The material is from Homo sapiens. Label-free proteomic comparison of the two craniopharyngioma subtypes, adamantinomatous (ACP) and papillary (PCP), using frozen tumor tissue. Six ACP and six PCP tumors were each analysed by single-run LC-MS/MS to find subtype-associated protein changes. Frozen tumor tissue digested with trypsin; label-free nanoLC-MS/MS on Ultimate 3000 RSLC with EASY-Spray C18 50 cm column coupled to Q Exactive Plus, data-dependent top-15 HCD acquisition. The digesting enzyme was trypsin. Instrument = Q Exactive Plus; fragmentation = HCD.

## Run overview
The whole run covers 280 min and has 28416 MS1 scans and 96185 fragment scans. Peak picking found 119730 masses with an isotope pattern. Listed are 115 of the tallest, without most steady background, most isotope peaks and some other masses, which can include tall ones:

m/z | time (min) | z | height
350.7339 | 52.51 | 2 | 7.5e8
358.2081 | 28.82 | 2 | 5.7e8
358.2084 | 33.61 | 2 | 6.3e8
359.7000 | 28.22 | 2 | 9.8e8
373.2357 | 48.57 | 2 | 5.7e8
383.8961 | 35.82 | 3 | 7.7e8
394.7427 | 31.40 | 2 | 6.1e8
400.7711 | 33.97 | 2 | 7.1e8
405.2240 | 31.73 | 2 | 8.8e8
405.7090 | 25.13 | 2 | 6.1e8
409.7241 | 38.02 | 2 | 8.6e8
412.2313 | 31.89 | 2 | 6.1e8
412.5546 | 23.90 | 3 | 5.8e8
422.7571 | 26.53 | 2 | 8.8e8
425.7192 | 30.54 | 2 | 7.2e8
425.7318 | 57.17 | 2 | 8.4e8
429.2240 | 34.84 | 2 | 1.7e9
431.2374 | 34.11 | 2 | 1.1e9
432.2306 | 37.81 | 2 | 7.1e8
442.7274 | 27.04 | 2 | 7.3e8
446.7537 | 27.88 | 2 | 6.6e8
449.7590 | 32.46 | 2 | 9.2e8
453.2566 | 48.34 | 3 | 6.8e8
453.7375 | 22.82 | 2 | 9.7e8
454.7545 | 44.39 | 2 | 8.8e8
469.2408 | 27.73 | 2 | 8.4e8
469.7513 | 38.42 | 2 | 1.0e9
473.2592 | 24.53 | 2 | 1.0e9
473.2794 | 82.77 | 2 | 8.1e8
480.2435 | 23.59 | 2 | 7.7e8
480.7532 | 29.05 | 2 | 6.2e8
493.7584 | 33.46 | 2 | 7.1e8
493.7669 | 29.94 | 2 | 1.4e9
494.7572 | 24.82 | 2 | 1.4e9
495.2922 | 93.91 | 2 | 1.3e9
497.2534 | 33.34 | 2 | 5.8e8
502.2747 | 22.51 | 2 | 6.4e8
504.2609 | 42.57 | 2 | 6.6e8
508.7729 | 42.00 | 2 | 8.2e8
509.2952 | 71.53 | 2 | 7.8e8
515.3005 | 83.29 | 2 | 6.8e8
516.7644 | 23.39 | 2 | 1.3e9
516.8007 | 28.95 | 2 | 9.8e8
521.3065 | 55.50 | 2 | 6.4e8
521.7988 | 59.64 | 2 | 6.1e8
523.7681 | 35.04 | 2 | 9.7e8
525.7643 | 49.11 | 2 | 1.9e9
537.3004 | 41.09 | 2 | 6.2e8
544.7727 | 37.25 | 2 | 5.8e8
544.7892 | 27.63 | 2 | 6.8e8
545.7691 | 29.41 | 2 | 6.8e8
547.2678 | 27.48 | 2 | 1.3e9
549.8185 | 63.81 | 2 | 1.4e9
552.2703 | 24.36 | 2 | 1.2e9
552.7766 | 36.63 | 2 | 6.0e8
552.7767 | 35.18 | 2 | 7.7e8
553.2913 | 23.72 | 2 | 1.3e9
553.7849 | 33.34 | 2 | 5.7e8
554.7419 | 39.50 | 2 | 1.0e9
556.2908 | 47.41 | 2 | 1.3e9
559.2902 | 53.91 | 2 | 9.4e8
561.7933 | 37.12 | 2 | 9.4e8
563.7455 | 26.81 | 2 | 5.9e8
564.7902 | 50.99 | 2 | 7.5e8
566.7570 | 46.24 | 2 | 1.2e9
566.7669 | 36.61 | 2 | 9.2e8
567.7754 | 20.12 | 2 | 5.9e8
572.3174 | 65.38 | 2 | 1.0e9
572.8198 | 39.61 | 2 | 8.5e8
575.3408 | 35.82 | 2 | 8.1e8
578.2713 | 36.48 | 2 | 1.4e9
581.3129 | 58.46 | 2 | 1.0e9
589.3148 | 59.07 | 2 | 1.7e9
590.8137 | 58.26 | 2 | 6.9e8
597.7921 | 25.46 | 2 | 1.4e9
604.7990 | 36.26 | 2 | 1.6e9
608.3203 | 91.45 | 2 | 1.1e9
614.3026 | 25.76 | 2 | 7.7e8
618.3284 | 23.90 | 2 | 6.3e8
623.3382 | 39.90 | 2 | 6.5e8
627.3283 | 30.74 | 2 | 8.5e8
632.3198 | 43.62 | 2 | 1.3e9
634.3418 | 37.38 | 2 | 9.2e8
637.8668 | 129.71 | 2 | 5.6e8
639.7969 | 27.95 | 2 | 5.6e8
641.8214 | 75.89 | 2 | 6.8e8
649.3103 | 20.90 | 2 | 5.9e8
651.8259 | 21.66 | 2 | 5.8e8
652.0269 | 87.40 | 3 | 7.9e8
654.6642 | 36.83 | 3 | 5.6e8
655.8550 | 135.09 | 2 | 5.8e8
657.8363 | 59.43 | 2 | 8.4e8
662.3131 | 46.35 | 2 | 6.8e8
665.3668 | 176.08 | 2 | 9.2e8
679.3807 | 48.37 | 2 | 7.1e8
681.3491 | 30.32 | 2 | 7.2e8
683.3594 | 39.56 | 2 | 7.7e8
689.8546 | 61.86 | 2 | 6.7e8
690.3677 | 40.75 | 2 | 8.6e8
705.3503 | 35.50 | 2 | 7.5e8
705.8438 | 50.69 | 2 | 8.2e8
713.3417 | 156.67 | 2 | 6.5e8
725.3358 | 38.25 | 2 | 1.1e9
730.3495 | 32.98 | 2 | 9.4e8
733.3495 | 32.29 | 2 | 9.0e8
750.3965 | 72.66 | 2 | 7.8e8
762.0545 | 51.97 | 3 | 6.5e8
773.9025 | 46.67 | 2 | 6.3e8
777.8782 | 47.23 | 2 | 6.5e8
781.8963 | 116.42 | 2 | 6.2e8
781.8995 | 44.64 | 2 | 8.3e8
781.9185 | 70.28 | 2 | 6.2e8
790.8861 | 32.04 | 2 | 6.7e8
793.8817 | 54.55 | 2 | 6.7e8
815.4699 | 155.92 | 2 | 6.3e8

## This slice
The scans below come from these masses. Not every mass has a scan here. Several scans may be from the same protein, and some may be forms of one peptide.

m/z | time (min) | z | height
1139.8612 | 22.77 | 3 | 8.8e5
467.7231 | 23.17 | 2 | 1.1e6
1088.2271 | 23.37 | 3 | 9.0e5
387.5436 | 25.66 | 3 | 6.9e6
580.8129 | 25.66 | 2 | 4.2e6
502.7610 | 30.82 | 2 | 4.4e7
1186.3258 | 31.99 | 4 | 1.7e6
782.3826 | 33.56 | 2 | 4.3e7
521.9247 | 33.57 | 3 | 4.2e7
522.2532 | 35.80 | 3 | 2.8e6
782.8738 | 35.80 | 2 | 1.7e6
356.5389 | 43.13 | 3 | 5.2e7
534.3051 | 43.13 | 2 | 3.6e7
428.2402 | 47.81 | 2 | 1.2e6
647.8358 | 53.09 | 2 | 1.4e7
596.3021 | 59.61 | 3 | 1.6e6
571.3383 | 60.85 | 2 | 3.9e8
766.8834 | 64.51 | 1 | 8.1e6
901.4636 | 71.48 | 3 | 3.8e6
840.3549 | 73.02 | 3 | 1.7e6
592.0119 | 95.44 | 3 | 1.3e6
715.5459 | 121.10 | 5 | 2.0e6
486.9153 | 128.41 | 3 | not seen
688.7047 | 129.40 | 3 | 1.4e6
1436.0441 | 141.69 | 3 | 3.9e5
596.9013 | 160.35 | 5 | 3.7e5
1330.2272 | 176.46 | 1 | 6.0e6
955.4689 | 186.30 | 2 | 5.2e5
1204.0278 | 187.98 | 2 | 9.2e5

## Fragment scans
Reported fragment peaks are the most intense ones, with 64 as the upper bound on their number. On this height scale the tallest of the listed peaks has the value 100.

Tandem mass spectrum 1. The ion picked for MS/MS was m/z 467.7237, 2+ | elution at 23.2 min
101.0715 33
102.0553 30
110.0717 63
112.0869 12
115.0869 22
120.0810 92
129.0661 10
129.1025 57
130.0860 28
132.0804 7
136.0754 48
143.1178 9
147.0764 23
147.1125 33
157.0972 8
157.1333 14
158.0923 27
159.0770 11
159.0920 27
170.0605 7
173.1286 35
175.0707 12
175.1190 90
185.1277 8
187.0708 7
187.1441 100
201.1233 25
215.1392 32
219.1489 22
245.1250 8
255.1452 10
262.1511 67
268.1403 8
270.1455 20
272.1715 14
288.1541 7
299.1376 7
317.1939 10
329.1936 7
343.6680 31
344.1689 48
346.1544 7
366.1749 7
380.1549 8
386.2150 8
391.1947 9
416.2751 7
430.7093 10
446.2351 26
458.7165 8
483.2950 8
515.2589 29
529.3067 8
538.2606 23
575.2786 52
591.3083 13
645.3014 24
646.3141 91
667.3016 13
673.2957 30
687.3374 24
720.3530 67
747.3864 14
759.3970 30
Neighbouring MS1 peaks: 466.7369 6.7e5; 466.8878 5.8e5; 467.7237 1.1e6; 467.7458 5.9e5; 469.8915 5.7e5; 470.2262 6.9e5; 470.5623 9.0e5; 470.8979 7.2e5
Best match: [-17.0265]-QREFESR [0.99]
Source protein: Prelamin-A/C (LMNA, P02545)
Ions assigned:
* 101.07 = Q immonium
* 102.06 = E immonium
* 112.09 = R-NH3 immonium
* 120.08 = F immonium
* 158.09 = y1-NH3+
* 175.12 = y1+
* 245.13 = y2-NH3+
* 262.15 = y2+
* 268.14 = b2+
* 380.15 = b3-NH3+
* 391.19 = y3+
* 458.72 = parent-H2O++
* 538.26 = y4+
* 645.30 = a5+
* 667.30 = y5+
* 673.30 = b5+

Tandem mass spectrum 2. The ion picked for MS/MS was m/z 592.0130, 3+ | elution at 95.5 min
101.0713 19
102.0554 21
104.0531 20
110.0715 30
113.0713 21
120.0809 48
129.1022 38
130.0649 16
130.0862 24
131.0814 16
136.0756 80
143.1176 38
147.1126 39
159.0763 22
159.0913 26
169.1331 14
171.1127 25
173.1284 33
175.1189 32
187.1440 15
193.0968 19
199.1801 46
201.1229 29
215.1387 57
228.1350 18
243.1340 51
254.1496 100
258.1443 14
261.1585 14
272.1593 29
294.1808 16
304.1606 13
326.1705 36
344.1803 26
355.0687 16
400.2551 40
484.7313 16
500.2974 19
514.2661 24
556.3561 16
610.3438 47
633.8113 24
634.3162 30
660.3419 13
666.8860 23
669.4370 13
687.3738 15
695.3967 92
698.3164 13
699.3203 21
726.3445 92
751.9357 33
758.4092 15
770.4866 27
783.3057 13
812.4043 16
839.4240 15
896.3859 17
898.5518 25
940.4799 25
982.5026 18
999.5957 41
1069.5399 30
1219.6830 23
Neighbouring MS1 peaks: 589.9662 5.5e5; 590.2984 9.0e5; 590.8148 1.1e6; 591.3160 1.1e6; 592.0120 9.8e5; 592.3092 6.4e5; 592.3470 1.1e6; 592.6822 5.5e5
Best match: ASLIGLGYTQTLRPGVK [0.99]
Source protein: Non-selective voltage-gated ion channel VDAC3 (VDAC3, Q9Y277)
Ions assigned:
* 101.07 = Q immonium
* 129.10 = y1-H2O+
* 130.09 = y1-NH3+
* 131.08 = a2+
* 136.08 = Y immonium
* 147.11 = y1+
* 159.08 = b2+
* 228.14 = GLG internal
* 254.15 = b3-H2O+
* 272.16 = b3+
* 400.26 = y4+
* 500.30 = y9++
* 556.36 = y5+
* 610.34 = y11++
* 666.89 = y12++
* 669.44 = y6+
* 695.40 = y13++
* 751.94 = y14++
* 770.49 = y7+
* 898.55 = y8+
* 999.60 = y9+
* 1219.68 = y11+

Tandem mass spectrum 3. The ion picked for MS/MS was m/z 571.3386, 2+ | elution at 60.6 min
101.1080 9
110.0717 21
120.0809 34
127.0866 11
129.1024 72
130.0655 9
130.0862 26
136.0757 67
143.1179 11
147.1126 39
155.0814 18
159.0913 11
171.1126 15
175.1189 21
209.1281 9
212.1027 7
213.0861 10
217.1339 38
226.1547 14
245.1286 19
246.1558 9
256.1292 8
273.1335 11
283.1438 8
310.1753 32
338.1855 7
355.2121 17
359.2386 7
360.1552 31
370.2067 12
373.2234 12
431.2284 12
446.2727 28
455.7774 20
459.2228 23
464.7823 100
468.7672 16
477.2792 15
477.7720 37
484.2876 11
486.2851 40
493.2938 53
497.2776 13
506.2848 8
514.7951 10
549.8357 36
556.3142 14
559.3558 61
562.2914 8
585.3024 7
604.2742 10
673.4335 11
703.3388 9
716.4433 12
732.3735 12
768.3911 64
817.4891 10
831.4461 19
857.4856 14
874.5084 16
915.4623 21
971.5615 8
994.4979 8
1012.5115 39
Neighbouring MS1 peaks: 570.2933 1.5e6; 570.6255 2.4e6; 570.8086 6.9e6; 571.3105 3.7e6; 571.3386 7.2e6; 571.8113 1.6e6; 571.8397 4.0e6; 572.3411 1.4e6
Best match: not identified
Part of the spectrum fits: KPFPDFVYK, 2+, precursor 570.81. Ions: y1+ 147.11, b2+ 226.15, y2+ 310.18, b3+ 373.22, y4+ 556.31, b5+ 585.30, b6+ 732.37, y6+ 768.39, y7+ 915.46, b8+ 994.50, y8+ 1012.51

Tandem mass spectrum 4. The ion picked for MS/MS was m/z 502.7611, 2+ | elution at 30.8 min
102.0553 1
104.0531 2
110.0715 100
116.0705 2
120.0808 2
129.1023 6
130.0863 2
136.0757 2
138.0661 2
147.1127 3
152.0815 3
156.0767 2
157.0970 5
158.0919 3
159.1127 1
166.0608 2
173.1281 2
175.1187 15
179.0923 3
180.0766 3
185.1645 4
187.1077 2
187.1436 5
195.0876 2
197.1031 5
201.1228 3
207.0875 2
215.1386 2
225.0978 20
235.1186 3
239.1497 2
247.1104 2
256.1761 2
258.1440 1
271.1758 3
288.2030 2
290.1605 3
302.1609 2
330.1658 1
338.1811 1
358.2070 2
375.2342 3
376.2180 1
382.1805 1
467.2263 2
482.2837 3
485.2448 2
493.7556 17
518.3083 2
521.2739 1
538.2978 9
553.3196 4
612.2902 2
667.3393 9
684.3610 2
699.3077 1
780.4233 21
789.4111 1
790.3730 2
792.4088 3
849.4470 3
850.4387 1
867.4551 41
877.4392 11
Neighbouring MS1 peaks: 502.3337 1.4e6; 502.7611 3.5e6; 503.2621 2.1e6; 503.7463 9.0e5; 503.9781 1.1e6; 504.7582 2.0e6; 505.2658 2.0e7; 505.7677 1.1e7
Best match: HSLEYSLR [0.99]
Source protein: Limbic system-associated membrane protein (LSAMP, Q13449)
Ions assigned:
* 102.06 = E immonium
* 110.07 = H immonium
* 136.08 = Y immonium
* 158.09 = y1-NH3+
* 173.13 = SL-CO internal
* 175.12 = y1+
* 197.10 = a2+
* 201.12 = SL internal
* 207.09 = b2-H2O+
* 225.10 = b2+
* 271.18 = y2-NH3+
* 288.20 = y2+
* 330.17 = SLE internal
* 338.18 = b3+
* 358.21 = y3-NH3+
* 375.23 = y3+
* 467.23 = b4+
* 493.76 = parent-H2O++
* 521.27 = y4-NH3+
* 538.30 = y4+
* 667.34 = y5+
* 699.31 = b6-H2O+
* 780.42 = y6+
* 849.45 = y7-H2O+
* 867.46 = y7+

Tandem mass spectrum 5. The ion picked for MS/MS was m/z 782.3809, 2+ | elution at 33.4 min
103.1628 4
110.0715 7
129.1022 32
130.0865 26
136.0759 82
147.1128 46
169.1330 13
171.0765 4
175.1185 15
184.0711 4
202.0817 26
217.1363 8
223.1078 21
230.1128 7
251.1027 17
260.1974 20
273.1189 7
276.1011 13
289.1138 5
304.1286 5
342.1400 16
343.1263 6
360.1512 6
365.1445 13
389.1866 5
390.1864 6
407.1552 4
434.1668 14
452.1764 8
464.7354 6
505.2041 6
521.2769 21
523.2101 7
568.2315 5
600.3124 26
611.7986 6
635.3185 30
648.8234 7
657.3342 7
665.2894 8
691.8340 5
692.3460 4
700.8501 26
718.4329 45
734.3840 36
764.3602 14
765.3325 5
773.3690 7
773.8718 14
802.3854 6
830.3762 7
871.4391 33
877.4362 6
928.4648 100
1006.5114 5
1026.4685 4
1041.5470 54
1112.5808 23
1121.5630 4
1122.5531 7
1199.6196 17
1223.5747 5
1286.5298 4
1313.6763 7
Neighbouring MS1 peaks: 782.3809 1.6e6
Best match: YSNSALGHVNC[+57.0215]TIK [0.99]
Source protein: Reticulon-4 (RTN4, Q9NQC3)
Ions assigned:
* 110.07 = H immonium
* 129.10 = y1-H2O+
* 130.09 = y1-NH3+
* 136.08 = Y immonium
* 147.11 = y1+
* 184.07 = SN-H2O internal
* 202.08 = SN internal
* 223.11 = a2+
* 251.10 = b2+
* 260.20 = y2+
* 273.12 = NSA internal
* 289.11 = SNS internal
* 360.15 = SNSA internal
* 365.14 = b3+
* 434.17 = b4-H2O+
* 452.18 = b4+
* 464.74 = y8++
* 505.20 = b5-H2O+
* 521.28 = y4+
* 523.21 = b5+
* 600.31 = y11++
* 635.32 = y5+
* 648.82 = y12-NH3++
* 657.33 = y12++
* 700.85 = y13++
* 734.38 = y6+
* 773.37 = parent-H2O++
* 773.87 = parent-NH3++
* 802.39 = a8+
* 830.38 = b8+
* 871.44 = y7+
* 928.46 = y8+
* 1026.47 = b10-NH3+
* 1041.55 = y9+
* 1112.58 = y10+
* 1199.62 = y11+

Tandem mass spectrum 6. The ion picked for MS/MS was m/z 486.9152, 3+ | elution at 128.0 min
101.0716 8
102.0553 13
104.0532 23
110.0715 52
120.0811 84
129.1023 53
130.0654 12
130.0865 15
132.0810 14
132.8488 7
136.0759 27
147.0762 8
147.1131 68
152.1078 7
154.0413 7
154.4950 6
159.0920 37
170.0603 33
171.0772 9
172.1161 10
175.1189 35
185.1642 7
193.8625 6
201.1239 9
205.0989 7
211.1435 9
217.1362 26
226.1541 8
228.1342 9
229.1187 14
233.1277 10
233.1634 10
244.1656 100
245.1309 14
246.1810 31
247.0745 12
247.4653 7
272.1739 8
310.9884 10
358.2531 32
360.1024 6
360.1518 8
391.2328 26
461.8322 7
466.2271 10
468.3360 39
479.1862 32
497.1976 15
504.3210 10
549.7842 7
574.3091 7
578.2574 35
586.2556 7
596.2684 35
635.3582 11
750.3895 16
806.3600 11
Best match: ETHEVLDMLFPK [0.99]
Source protein: RUS family member 1 (RUSF1, Q96GQ5)
Ions assigned:
* 102.06 = a1+
* 104.05 = M immonium
* 110.07 = H immonium
* 120.08 = F immonium
* 129.10 = y1-H2O+
* 130.09 = y1-NH3+
* 147.11 = y1+
* 201.12 = EV-CO internal
* 217.14 = ML-CO internal
* 226.15 = y2-H2O+
* 229.12 = EV internal
* 244.17 = y2+
* 245.13 = ML internal
* 247.07 = DM internal
* 391.23 = y3+
* 479.19 = b4-H2O+
* 497.20 = b4+
* 504.32 = y4+
* 578.26 = b5-H2O+
* 596.27 = b5+
* 635.36 = y5+
* 750.39 = y6+
* 806.36 = b7-H2O+

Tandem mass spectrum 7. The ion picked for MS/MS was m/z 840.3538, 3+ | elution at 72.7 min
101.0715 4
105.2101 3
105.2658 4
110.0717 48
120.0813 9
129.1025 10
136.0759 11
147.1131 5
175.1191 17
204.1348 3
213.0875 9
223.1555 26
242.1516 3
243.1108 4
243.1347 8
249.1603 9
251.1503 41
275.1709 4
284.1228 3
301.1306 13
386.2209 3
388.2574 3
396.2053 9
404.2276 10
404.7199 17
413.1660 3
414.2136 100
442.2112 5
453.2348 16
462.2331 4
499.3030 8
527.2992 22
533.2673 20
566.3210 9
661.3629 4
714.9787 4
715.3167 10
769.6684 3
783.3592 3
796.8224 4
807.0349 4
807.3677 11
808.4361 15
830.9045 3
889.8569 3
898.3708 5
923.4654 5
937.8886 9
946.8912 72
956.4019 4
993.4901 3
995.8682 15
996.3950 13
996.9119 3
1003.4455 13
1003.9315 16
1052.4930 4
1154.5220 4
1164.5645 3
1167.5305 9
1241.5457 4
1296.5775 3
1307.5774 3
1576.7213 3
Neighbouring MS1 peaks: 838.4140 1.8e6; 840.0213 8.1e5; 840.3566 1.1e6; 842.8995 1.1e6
Best match: none found

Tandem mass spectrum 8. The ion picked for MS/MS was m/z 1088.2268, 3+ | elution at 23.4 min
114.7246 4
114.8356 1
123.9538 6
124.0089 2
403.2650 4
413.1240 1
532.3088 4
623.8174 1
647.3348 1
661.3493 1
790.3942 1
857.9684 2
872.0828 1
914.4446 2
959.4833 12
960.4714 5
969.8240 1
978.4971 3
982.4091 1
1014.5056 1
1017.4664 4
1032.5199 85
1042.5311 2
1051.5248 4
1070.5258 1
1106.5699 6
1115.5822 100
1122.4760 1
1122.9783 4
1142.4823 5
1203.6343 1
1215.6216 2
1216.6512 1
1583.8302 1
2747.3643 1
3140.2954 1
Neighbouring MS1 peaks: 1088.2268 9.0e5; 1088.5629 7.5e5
Best match: none found

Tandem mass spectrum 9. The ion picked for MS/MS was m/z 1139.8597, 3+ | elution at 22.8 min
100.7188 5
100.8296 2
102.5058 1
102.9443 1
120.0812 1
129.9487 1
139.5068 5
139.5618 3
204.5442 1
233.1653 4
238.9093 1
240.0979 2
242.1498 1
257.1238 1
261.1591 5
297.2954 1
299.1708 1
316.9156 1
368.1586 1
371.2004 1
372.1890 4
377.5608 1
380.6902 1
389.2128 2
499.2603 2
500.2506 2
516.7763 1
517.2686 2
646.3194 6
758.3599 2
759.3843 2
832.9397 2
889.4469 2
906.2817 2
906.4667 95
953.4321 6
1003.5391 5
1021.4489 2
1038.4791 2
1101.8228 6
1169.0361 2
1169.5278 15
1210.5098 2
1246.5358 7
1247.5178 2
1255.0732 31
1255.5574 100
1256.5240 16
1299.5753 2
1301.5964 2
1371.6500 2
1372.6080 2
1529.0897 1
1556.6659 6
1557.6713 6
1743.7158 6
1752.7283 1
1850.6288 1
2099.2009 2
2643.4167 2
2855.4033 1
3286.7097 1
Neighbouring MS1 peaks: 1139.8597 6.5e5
Best match: QQQ[+0.9840]LEDMIIDSLQWDDHREETEELMRK at M+1 [0.10]; alternatively QQQLEDMIIDSLQ[+0.9840]WDDHREETEELMRK at M+1 [0.10]; alternatively QQQLEDMIIDSLQWDDHREETEELMRK at M+2 [0.10]
Either deamidation, or the instrument picked a heavier isotope.
Source protein: Utrophin (UTRN, P46939), if the peptide is right
Ions assigned, taking the likeliest candidate:
* 240.10 = b2-NH3+
* 257.12 = b2+
* 368.16 = b3-H2O+
* 499.26 = b4+
* 889.45 = y7-NH3+
* 906.47 = y7+
* 1557.67 = b25++

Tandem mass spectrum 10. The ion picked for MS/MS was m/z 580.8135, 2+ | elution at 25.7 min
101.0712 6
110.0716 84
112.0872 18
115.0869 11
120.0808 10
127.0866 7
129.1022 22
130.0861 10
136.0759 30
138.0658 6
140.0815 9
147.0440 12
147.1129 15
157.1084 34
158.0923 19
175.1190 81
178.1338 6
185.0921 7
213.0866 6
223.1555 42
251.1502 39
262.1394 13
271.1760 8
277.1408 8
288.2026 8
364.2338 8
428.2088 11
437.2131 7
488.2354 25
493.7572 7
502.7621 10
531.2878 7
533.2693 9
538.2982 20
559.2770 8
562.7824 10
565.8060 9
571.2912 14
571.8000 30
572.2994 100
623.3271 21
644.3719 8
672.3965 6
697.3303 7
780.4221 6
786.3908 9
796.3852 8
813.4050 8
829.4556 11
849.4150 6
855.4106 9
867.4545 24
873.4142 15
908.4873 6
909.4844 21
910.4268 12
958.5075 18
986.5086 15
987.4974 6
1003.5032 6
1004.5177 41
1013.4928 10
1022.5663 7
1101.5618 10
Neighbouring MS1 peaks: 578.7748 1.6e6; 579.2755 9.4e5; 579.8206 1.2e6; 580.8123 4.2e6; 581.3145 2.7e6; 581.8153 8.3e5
Relative to scan 4, this peptide measures about 156.10 Da heavier. The peaks in common include that scan's y1+, y2+, y4+, y6+ and y7+. Shifted by that mass: that scan's b4+ to 623.33 (b5+ here).
Best match: RHSLEYSLR [0.99]
Source protein: Limbic system-associated membrane protein (LSAMP, Q13449)
Ions assigned:
* 110.07 = H immonium
* 112.09 = R-NH3 immonium
* 136.08 = Y immonium
* 157.11 = y1-H2O+
* 158.09 = y1-NH3+
* 175.12 = y1+
* 271.18 = y2-NH3+
* 277.14 = b2-NH3+
* 288.20 = y2+
* 428.21 = b7-H2O++
* 437.21 = b7++
* 493.76 = b8++
* 502.76 = y8++
* 538.30 = y4+
* 571.80 = parent-H2O++
* 572.30 = parent-NH3++
* 623.33 = b5+
* 780.42 = y6+
* 786.39 = b6+
* 855.41 = b7-H2O+
* 867.45 = y7+
* 873.41 = b7+
* 958.51 = a8+
* 986.51 = b8+
* 987.50 = y8-NH3+
* 1004.52 = y8+

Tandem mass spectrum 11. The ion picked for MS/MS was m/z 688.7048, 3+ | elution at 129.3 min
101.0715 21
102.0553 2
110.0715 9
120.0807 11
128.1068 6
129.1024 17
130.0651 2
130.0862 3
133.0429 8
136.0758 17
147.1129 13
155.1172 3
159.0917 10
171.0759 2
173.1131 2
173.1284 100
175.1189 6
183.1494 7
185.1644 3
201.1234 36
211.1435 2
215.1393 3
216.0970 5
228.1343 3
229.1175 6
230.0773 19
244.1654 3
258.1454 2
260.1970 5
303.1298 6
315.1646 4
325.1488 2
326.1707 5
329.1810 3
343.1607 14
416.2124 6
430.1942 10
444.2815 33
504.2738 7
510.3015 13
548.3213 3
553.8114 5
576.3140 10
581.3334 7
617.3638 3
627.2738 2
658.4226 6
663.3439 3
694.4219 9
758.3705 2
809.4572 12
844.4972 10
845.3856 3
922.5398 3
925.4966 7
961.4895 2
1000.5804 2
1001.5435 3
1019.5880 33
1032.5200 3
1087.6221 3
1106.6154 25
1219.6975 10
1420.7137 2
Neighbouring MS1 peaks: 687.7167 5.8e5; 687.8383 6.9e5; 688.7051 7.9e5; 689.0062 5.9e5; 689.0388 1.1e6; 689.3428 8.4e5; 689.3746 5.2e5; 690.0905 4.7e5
Best match: TVNDLSSQLSPLDLHPSLK [0.99]
Source protein: Utrophin (UTRN, P46939)
Ions assigned:
* 101.07 = Q immonium
* 110.07 = H immonium
* 129.10 = y1-H2O+
* 130.09 = y1-NH3+
* 147.11 = y1+
* 173.13 = a2+
* 183.15 = PL-CO internal
* 201.12 = b2+
* 211.14 = PL internal
* 216.10 = SQ internal
* 229.12 = DL internal
* 230.08 = ND internal
* 260.20 = y2+
* 303.13 = SSQ internal
* 315.16 = b3+
* 326.17 = PLD internal
* 329.18 = SQL internal
* 343.16 = NDL internal
* 416.21 = LSSQ internal
* 430.19 = b4+
* 444.28 = y4+
* 510.30 = y9++
* 553.81 = y10++
* 576.31 = PLDLH internal
* 581.33 = y5+
* 694.42 = y6+
* 809.46 = y7+
* 845.39 = b8+
* 922.54 = y8+
* 1019.59 = y9+
* 1106.62 = y10+
* 1219.70 = y11+

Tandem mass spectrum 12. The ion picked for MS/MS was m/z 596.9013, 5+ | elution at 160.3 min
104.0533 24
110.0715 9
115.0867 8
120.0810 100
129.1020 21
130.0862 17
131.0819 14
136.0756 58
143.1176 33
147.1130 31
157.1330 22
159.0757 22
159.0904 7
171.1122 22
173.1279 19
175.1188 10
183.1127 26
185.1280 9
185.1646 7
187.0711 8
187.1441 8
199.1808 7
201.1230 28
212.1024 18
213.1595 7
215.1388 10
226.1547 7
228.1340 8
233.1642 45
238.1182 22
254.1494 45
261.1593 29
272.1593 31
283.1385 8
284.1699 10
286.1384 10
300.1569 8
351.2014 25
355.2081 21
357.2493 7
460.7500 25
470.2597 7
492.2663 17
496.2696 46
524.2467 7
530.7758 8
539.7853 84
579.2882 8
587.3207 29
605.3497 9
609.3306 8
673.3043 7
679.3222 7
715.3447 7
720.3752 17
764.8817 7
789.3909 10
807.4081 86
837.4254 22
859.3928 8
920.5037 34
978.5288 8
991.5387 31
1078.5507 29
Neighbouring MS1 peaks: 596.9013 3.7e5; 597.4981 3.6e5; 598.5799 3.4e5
Best match: no reliable match

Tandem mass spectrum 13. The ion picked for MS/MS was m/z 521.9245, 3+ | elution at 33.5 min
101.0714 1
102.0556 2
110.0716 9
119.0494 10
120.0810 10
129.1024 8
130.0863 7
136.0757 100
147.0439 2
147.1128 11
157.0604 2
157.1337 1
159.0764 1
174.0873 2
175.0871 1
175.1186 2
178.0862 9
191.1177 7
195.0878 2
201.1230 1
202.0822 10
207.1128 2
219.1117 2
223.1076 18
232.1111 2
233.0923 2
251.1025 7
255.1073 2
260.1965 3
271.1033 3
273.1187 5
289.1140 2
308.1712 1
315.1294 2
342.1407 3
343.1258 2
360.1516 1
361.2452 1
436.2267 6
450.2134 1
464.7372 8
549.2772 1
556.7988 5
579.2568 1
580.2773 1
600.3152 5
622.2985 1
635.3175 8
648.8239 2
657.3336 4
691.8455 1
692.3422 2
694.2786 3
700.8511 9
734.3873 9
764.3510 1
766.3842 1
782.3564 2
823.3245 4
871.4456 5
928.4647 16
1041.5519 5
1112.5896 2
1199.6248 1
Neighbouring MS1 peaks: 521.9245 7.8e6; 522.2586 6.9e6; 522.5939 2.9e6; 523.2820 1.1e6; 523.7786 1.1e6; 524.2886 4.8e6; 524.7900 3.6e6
The same neutral mass as scan 5, at another charge and at about the same time. Shared peaks include scan 5's y8+, y8++, y9+, y10+, y11+, y11++, y12++ and y13++.
Best match: YSNSALGHVNC[+57.0215]TIK [0.99]
Source protein: Reticulon-4 (RTN4, Q9NQC3)
Ions assigned:
* 110.07 = H immonium
* 129.10 = y1-H2O+
* 130.09 = y1-NH3+
* 136.08 = Y immonium
* 147.11 = y1+
* 159.08 = SA internal
* 174.09 = SN-CO internal
* 195.09 = GH internal
* 202.08 = SN internal
* 223.11 = a2+
* 233.09 = b2-H2O+
* 251.10 = b2+
* 255.11 = NSA-H2O internal
* 260.20 = y2+
* 271.10 = SNS-H2O internal
* 273.12 = NSA internal
* 289.11 = SNS internal
* 308.17 = LGH internal
* 360.15 = SNSA internal
* 361.25 = y3+
* 436.23 = y7++
* 464.74 = y8++
* 556.80 = y10++
* 600.32 = y11++
* 635.32 = y5+
* 648.82 = y12-NH3++
* 657.33 = y12++
* 691.85 = y13-H2O++
* 692.34 = y13-NH3++
* 700.85 = y13++
* 734.39 = y6+
* 871.45 = y7+
* 928.46 = y8+
* 1041.55 = y9+
* 1112.59 = y10+
* 1199.62 = y11+

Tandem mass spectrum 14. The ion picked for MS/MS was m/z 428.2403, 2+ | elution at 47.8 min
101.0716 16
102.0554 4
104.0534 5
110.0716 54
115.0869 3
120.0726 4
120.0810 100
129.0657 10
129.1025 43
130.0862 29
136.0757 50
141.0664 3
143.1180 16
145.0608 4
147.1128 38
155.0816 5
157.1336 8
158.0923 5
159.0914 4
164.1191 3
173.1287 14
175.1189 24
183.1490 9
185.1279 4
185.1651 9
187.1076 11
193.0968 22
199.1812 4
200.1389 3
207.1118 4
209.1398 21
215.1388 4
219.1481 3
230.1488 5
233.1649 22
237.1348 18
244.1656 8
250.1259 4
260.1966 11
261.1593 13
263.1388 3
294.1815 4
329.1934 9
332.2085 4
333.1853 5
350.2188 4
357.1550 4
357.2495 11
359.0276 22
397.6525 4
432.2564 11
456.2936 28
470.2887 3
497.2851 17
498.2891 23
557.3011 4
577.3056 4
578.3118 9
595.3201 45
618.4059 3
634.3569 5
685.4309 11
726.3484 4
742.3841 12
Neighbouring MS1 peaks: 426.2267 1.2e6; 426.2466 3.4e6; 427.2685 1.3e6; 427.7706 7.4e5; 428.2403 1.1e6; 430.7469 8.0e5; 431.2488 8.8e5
Best match: LFYVASR [0.98]
Source protein: Cystine/glutamate transporter (SLC7A11, Q9UPY5)
Ions assigned:
* 120.08 = F immonium
* 136.08 = Y immonium
* 158.09 = y1-NH3+
* 175.12 = y1+
* 233.16 = a2+
* 261.16 = b2+
* 333.19 = y3+
* 432.26 = y4+
* 577.31 = y5-H2O+
* 595.32 = y5+
* 742.38 = y6+

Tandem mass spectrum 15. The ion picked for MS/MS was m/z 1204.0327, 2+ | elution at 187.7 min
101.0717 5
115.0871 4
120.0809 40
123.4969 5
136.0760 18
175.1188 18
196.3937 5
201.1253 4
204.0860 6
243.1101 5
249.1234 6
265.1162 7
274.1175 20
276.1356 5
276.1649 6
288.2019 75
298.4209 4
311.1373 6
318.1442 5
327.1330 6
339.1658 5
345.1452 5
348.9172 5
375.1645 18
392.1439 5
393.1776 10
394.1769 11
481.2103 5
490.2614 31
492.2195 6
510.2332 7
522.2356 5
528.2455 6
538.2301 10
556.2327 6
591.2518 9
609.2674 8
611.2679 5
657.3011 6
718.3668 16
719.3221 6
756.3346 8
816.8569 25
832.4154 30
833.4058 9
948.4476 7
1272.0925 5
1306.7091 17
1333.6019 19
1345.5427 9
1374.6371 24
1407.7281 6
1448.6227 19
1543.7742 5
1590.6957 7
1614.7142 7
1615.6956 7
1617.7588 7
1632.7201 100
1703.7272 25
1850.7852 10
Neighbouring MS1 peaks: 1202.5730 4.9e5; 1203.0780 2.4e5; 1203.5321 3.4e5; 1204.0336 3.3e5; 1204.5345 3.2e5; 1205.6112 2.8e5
Best match: no confident match

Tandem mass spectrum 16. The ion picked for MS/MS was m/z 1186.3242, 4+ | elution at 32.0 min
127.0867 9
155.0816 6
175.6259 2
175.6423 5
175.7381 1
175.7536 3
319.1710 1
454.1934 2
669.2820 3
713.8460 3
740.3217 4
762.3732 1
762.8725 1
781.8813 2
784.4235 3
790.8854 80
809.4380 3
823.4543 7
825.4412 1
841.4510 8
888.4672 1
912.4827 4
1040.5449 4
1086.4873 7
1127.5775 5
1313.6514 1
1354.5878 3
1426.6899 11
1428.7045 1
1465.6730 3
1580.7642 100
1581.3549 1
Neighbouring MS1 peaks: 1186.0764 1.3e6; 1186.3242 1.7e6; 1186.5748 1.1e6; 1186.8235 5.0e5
Best match: no peptide assigned

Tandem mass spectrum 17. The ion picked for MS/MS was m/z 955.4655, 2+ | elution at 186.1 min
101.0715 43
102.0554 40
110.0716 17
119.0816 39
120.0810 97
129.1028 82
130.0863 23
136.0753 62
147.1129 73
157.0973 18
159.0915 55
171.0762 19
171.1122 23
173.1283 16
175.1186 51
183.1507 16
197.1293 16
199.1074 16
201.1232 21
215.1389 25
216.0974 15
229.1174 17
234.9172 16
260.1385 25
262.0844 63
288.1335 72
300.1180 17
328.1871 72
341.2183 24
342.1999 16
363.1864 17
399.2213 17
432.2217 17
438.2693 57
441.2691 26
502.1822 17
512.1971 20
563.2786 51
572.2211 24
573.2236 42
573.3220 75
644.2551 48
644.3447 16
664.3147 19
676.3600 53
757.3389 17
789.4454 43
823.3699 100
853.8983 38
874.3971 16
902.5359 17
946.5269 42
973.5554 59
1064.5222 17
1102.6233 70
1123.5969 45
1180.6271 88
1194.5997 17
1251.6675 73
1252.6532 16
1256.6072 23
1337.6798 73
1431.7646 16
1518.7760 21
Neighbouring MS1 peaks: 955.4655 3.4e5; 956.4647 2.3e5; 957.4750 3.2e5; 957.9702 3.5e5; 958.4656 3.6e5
Best match: TC[+57.0215]ESDTLEALLLTASER at M+1 [0.90]
Ions assigned:
* 102.06 = E immonium
* 175.12 = y1+
* 262.08 = b2+
* 563.28 = y5+
* 676.36 = y6+
* 789.45 = y7+
* 902.54 = y8+
* 973.56 = y9+
* 1102.62 = y10+
* 1431.76 = y13+
* 1518.78 = y14+

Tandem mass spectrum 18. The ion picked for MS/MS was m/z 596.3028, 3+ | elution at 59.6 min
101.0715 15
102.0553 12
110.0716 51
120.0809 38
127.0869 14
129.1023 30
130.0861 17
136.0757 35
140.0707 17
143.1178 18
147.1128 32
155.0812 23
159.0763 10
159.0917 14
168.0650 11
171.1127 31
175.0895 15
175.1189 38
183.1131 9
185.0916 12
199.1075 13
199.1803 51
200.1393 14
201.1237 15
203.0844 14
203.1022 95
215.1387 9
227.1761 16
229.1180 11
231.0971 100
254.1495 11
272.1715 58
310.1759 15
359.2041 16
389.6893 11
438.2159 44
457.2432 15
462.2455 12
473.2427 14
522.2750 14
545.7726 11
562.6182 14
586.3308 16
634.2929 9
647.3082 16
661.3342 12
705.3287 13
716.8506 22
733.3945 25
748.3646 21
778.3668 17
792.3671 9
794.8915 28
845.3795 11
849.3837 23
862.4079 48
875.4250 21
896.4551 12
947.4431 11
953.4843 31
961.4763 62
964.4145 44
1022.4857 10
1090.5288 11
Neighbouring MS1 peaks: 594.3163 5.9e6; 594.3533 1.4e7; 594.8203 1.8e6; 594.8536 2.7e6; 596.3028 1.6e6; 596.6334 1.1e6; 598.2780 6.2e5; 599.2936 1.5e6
Best match: TPGVVENHGYFLNPSR [0.99]
Source protein: Ubiquitin conjugation factor E4 A (UBE4A, Q14139)
Ions assigned:
* 102.06 = E immonium
* 110.07 = H immonium
* 120.08 = F immonium
* 136.08 = Y immonium
* 171.11 = a2+
* 175.12 = y1+
* 199.11 = b2+
* 254.15 = PGV internal
* 359.20 = y3+
* 473.24 = y4+
* 545.77 = y9++
* 562.62 = y15+++
* 586.33 = y5+
* 716.85 = y12++
* 733.39 = y6+
* 794.89 = y14++
* 896.46 = y7+
* 953.48 = y8+
* 1090.53 = y9+

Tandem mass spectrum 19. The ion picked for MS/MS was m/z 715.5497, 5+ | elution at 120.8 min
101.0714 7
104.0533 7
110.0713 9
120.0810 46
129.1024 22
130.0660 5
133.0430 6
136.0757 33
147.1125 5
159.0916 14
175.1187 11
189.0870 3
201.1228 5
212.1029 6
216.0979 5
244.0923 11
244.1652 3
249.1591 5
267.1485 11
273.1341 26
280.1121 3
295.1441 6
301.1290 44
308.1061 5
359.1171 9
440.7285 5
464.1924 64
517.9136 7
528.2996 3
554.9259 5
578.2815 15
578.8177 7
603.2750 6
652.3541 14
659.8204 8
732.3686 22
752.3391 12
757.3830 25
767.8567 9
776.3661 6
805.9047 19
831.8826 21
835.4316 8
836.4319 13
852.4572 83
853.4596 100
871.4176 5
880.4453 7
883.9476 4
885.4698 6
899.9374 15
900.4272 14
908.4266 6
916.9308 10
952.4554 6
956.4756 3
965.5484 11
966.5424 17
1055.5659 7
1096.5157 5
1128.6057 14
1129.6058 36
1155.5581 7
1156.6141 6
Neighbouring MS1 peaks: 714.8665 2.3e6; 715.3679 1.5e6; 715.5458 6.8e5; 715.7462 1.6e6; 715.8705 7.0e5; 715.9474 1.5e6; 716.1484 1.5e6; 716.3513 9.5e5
Best match: KEGSTHNWQHITDQIGMFC[+57.0215]FTGLKPEQVER [0.90]
Source protein: Aspartate aminotransferase, mitochondrial (GOT2, P00505)
Ions assigned:
* 101.07 = Q immonium
* 104.05 = M immonium
* 110.07 = H immonium
* 120.08 = F immonium
* 133.04 = C(cam) immonium
* 159.09 = W immonium
* 175.12 = y1+
* 528.30 = y9++
* 554.93 = b14+++
* 578.82 = y10++
* 603.28 = b10++
* 652.35 = y11++
* 659.82 = b11++
* 732.37 = y12++
* 757.38 = y6+
* 767.86 = b13++
* 805.90 = y13++
* 831.88 = b14++
* 871.42 = y14++
* 885.47 = y7+
* 899.94 = y15++
* 908.43 = b16-NH3++
* 916.93 = b16++
* 956.48 = y16++
* 1055.57 = y9+
* 1156.61 = y10+

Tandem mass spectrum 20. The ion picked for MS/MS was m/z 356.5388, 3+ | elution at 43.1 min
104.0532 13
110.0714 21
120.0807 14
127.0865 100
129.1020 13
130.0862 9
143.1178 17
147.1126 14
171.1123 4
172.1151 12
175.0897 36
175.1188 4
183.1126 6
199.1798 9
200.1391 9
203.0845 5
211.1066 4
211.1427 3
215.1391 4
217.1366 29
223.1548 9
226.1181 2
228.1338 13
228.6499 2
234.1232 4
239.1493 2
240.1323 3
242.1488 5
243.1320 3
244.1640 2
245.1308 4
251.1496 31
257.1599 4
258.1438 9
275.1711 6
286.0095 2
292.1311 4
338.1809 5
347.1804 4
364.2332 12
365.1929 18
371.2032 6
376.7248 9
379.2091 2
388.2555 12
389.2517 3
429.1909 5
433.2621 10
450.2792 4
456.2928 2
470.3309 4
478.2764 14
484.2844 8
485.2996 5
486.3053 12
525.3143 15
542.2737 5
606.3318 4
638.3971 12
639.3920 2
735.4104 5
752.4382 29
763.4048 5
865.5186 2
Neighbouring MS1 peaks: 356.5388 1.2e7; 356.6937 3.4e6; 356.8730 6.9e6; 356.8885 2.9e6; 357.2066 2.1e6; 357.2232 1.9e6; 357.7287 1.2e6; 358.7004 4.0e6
Best match: AMINLHIQK [0.99]
Source protein: CDGSH iron-sulfur domain-containing protein 1 (CISD1, Q9NZ45)
Ions assigned:
* 104.05 = M immonium
* 110.07 = H immonium
* 129.10 = y1-H2O+
* 130.09 = y1-NH3+
* 147.11 = y1+
* 175.09 = a2+
* 203.08 = b2+
* 257.16 = y2-H2O+
* 258.14 = y2-NH3+
* 275.17 = y2+
* 364.23 = LHI internal
* 365.19 = NLH internal
* 376.72 = y6++
* 379.21 = HIQ internal
* 388.26 = y3+
* 433.26 = y7++
* 478.28 = INLH internal
* 525.31 = y4+
* 638.40 = y5+
* 735.41 = y6-NH3+
* 752.44 = y6+
* 865.52 = y7+

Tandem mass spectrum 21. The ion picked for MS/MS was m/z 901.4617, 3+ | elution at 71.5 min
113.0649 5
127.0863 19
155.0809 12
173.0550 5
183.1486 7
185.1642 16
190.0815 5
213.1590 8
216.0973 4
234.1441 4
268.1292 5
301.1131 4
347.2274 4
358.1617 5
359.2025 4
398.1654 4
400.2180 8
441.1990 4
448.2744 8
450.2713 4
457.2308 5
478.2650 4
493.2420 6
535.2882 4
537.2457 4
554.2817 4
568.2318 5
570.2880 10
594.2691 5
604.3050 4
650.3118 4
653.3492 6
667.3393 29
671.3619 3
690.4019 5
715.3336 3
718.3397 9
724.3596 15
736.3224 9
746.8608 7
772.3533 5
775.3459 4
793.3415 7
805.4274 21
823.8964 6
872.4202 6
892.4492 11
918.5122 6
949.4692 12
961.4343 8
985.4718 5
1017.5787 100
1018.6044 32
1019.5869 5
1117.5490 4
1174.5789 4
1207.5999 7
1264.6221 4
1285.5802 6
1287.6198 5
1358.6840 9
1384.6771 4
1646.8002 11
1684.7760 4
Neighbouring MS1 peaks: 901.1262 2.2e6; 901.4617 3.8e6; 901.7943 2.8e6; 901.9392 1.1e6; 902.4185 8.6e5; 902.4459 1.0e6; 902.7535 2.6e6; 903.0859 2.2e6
Best match: no peptide assigned

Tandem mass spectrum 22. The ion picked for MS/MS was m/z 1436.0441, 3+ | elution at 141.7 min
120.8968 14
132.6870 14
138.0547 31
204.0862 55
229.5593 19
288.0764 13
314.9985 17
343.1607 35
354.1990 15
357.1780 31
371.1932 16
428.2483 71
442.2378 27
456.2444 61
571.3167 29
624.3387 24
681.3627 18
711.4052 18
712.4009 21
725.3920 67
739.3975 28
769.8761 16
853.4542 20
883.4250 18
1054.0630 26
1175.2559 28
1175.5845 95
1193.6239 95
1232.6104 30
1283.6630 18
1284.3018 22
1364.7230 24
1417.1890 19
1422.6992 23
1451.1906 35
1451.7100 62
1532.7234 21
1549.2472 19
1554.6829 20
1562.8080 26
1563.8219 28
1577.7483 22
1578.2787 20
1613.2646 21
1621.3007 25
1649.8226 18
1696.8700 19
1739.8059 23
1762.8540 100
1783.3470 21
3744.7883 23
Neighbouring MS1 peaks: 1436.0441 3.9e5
Best match: VQLGVLQSMNAFFQGLM[+15.9949]LLEEEHADPEALAEILLETC[+57.0215]K at M+3 [0.15]; alternatively VQLGVLQSM[+15.9949]NAFFQGLMLLEEEHADPEALAEILLETC[+57.0215]K at M+3 [0.10]; alternatively M[+15.9949]DGLEEAHGMSAAMGPEPVVQSVRGAGTQPGPLLKKPYQPR at M+3 [0.10]; alternatively VQ[+0.9840]LGVLQSMNAFFQGLM[+15.9949]LLEEEHADPEALAEILLETC[+57.0215]K at M+2 [0.10]
Source protein: Proteasome adapter and scaffold protein ECM29 (ECPAS, Q5VYK3), if the peptide is right
Ions assigned, taking the likeliest candidate:
* 1549.25 = b28-NH3++
* 1563.82 = b14+
* 1649.82 = b30++
* 1739.81 = y30++
* 1783.35 = y31++

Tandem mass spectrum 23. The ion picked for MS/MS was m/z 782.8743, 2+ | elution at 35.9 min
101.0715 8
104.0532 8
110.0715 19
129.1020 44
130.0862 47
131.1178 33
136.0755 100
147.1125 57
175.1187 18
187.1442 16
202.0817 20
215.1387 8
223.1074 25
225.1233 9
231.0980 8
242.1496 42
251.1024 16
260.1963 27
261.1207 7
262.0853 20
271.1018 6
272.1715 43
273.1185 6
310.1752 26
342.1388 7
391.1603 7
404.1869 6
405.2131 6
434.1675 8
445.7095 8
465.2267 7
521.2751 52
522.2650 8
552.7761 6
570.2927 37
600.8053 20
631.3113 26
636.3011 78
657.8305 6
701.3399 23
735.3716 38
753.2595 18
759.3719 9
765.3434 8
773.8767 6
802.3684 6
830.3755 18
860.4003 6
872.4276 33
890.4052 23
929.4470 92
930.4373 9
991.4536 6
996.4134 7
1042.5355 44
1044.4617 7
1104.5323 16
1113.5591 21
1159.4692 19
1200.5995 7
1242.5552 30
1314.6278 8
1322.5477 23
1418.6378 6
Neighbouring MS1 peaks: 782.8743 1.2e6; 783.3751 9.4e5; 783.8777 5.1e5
Against scan 13, the neutral mass is about 0.98 Da heavier. Shared peaks include scan 13's b2+, y1+ and y2+. Shifted by that mass: scan 13's y6+ to 735.37, y7+ to 872.43, y9+ to 1042.54, y10+ to 1113.56, y11+ to 1200.60.
Best match: YSNSALGHVN[+0.9840]C[+57.0215]TIK [0.99]
Source protein: Reticulon-4 (RTN4, Q9NQC3)
Ions assigned:
* 110.07 = H immonium
* 129.10 = y1-H2O+
* 130.09 = y1-NH3+
* 136.08 = Y immonium
* 147.11 = y1+
* 187.14 = TI-CO internal
* 202.08 = SN internal
* 215.14 = TI internal
* 223.11 = a2+
* 242.15 = ALG internal
* 251.10 = b2+
* 260.20 = y2+
* 262.09 = C[+57.0215]T internal
* 273.12 = NSA internal
* 434.17 = b4-H2O+
* 465.23 = b9++
* 521.28 = y4+
* 600.81 = y11++
* 636.30 = b6+
* 657.83 = y12++
* 701.34 = y13++
* 735.37 = y6+
* 773.88 = parent-H2O++
* 830.38 = b8+
* 872.43 = y7+
* 929.45 = b9+
* 1042.54 = y9+
* 1044.46 = b10+
* 1113.56 = y10+
* 1200.60 = y11+
* 1314.63 = y12+
* 1418.64 = b13+

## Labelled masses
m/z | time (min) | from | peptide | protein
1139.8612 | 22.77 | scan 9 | QQQ[+0.9840]LEDMIIDSLQWDDHREETEELMRK at M+1 (only a guess) | UTRN, if the peptide is right
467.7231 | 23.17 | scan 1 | [-17.0265]-QREFESR | LMNA
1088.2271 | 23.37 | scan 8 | no label | -
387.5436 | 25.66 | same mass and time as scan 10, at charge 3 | RHSLEYSLR | LSAMP
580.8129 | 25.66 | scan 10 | RHSLEYSLR | LSAMP
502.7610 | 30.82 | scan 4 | HSLEYSLR | LSAMP
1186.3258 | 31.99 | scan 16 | no label | -
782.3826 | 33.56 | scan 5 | YSNSALGHVNC[+57.0215]TIK | RTN4
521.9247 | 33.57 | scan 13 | YSNSALGHVNC[+57.0215]TIK | RTN4
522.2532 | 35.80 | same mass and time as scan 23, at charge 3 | YSNSALGHVN[+0.9840]C[+57.0215]TIK | RTN4
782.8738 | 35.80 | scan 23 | YSNSALGHVN[+0.9840]C[+57.0215]TIK | RTN4
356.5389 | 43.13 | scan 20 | AMINLHIQK | CISD1
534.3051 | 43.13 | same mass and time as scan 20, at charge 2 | AMINLHIQK | CISD1
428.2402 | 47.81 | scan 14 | LFYVASR | SLC7A11
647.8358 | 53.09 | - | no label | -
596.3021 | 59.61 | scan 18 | TPGVVENHGYFLNPSR | UBE4A
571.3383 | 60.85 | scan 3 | no label | -
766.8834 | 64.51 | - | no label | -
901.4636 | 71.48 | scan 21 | no label | -
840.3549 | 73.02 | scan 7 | no label | -
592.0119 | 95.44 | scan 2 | ASLIGLGYTQTLRPGVK | VDAC3
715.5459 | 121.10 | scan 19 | KEGSTHNWQHITDQIGMFC[+57.0215]FTGLKPEQVER | GOT2
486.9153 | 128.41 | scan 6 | ETHEVLDMLFPK | RUSF1
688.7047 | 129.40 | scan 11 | TVNDLSSQLSPLDLHPSLK | UTRN
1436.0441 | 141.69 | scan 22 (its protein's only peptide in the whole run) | VQLGVLQSMNAFFQGLM[+15.9949]LLEEEHADPEALAEILLETC[+57.0215]K at M+3 (only a guess) | ECPAS, if the peptide is right (rests on one peptide)
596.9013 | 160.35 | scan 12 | no label | -
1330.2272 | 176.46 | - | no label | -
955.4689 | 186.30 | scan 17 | TC[+57.0215]ESDTLEALLLTASER at M+1 | -
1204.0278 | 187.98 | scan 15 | no label | -

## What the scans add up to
- Scans 4 and 10: 2 peptides of Limbic system-associated membrane protein (LSAMP, Q13449). These scans cover residues 89-97 of its 338 residues.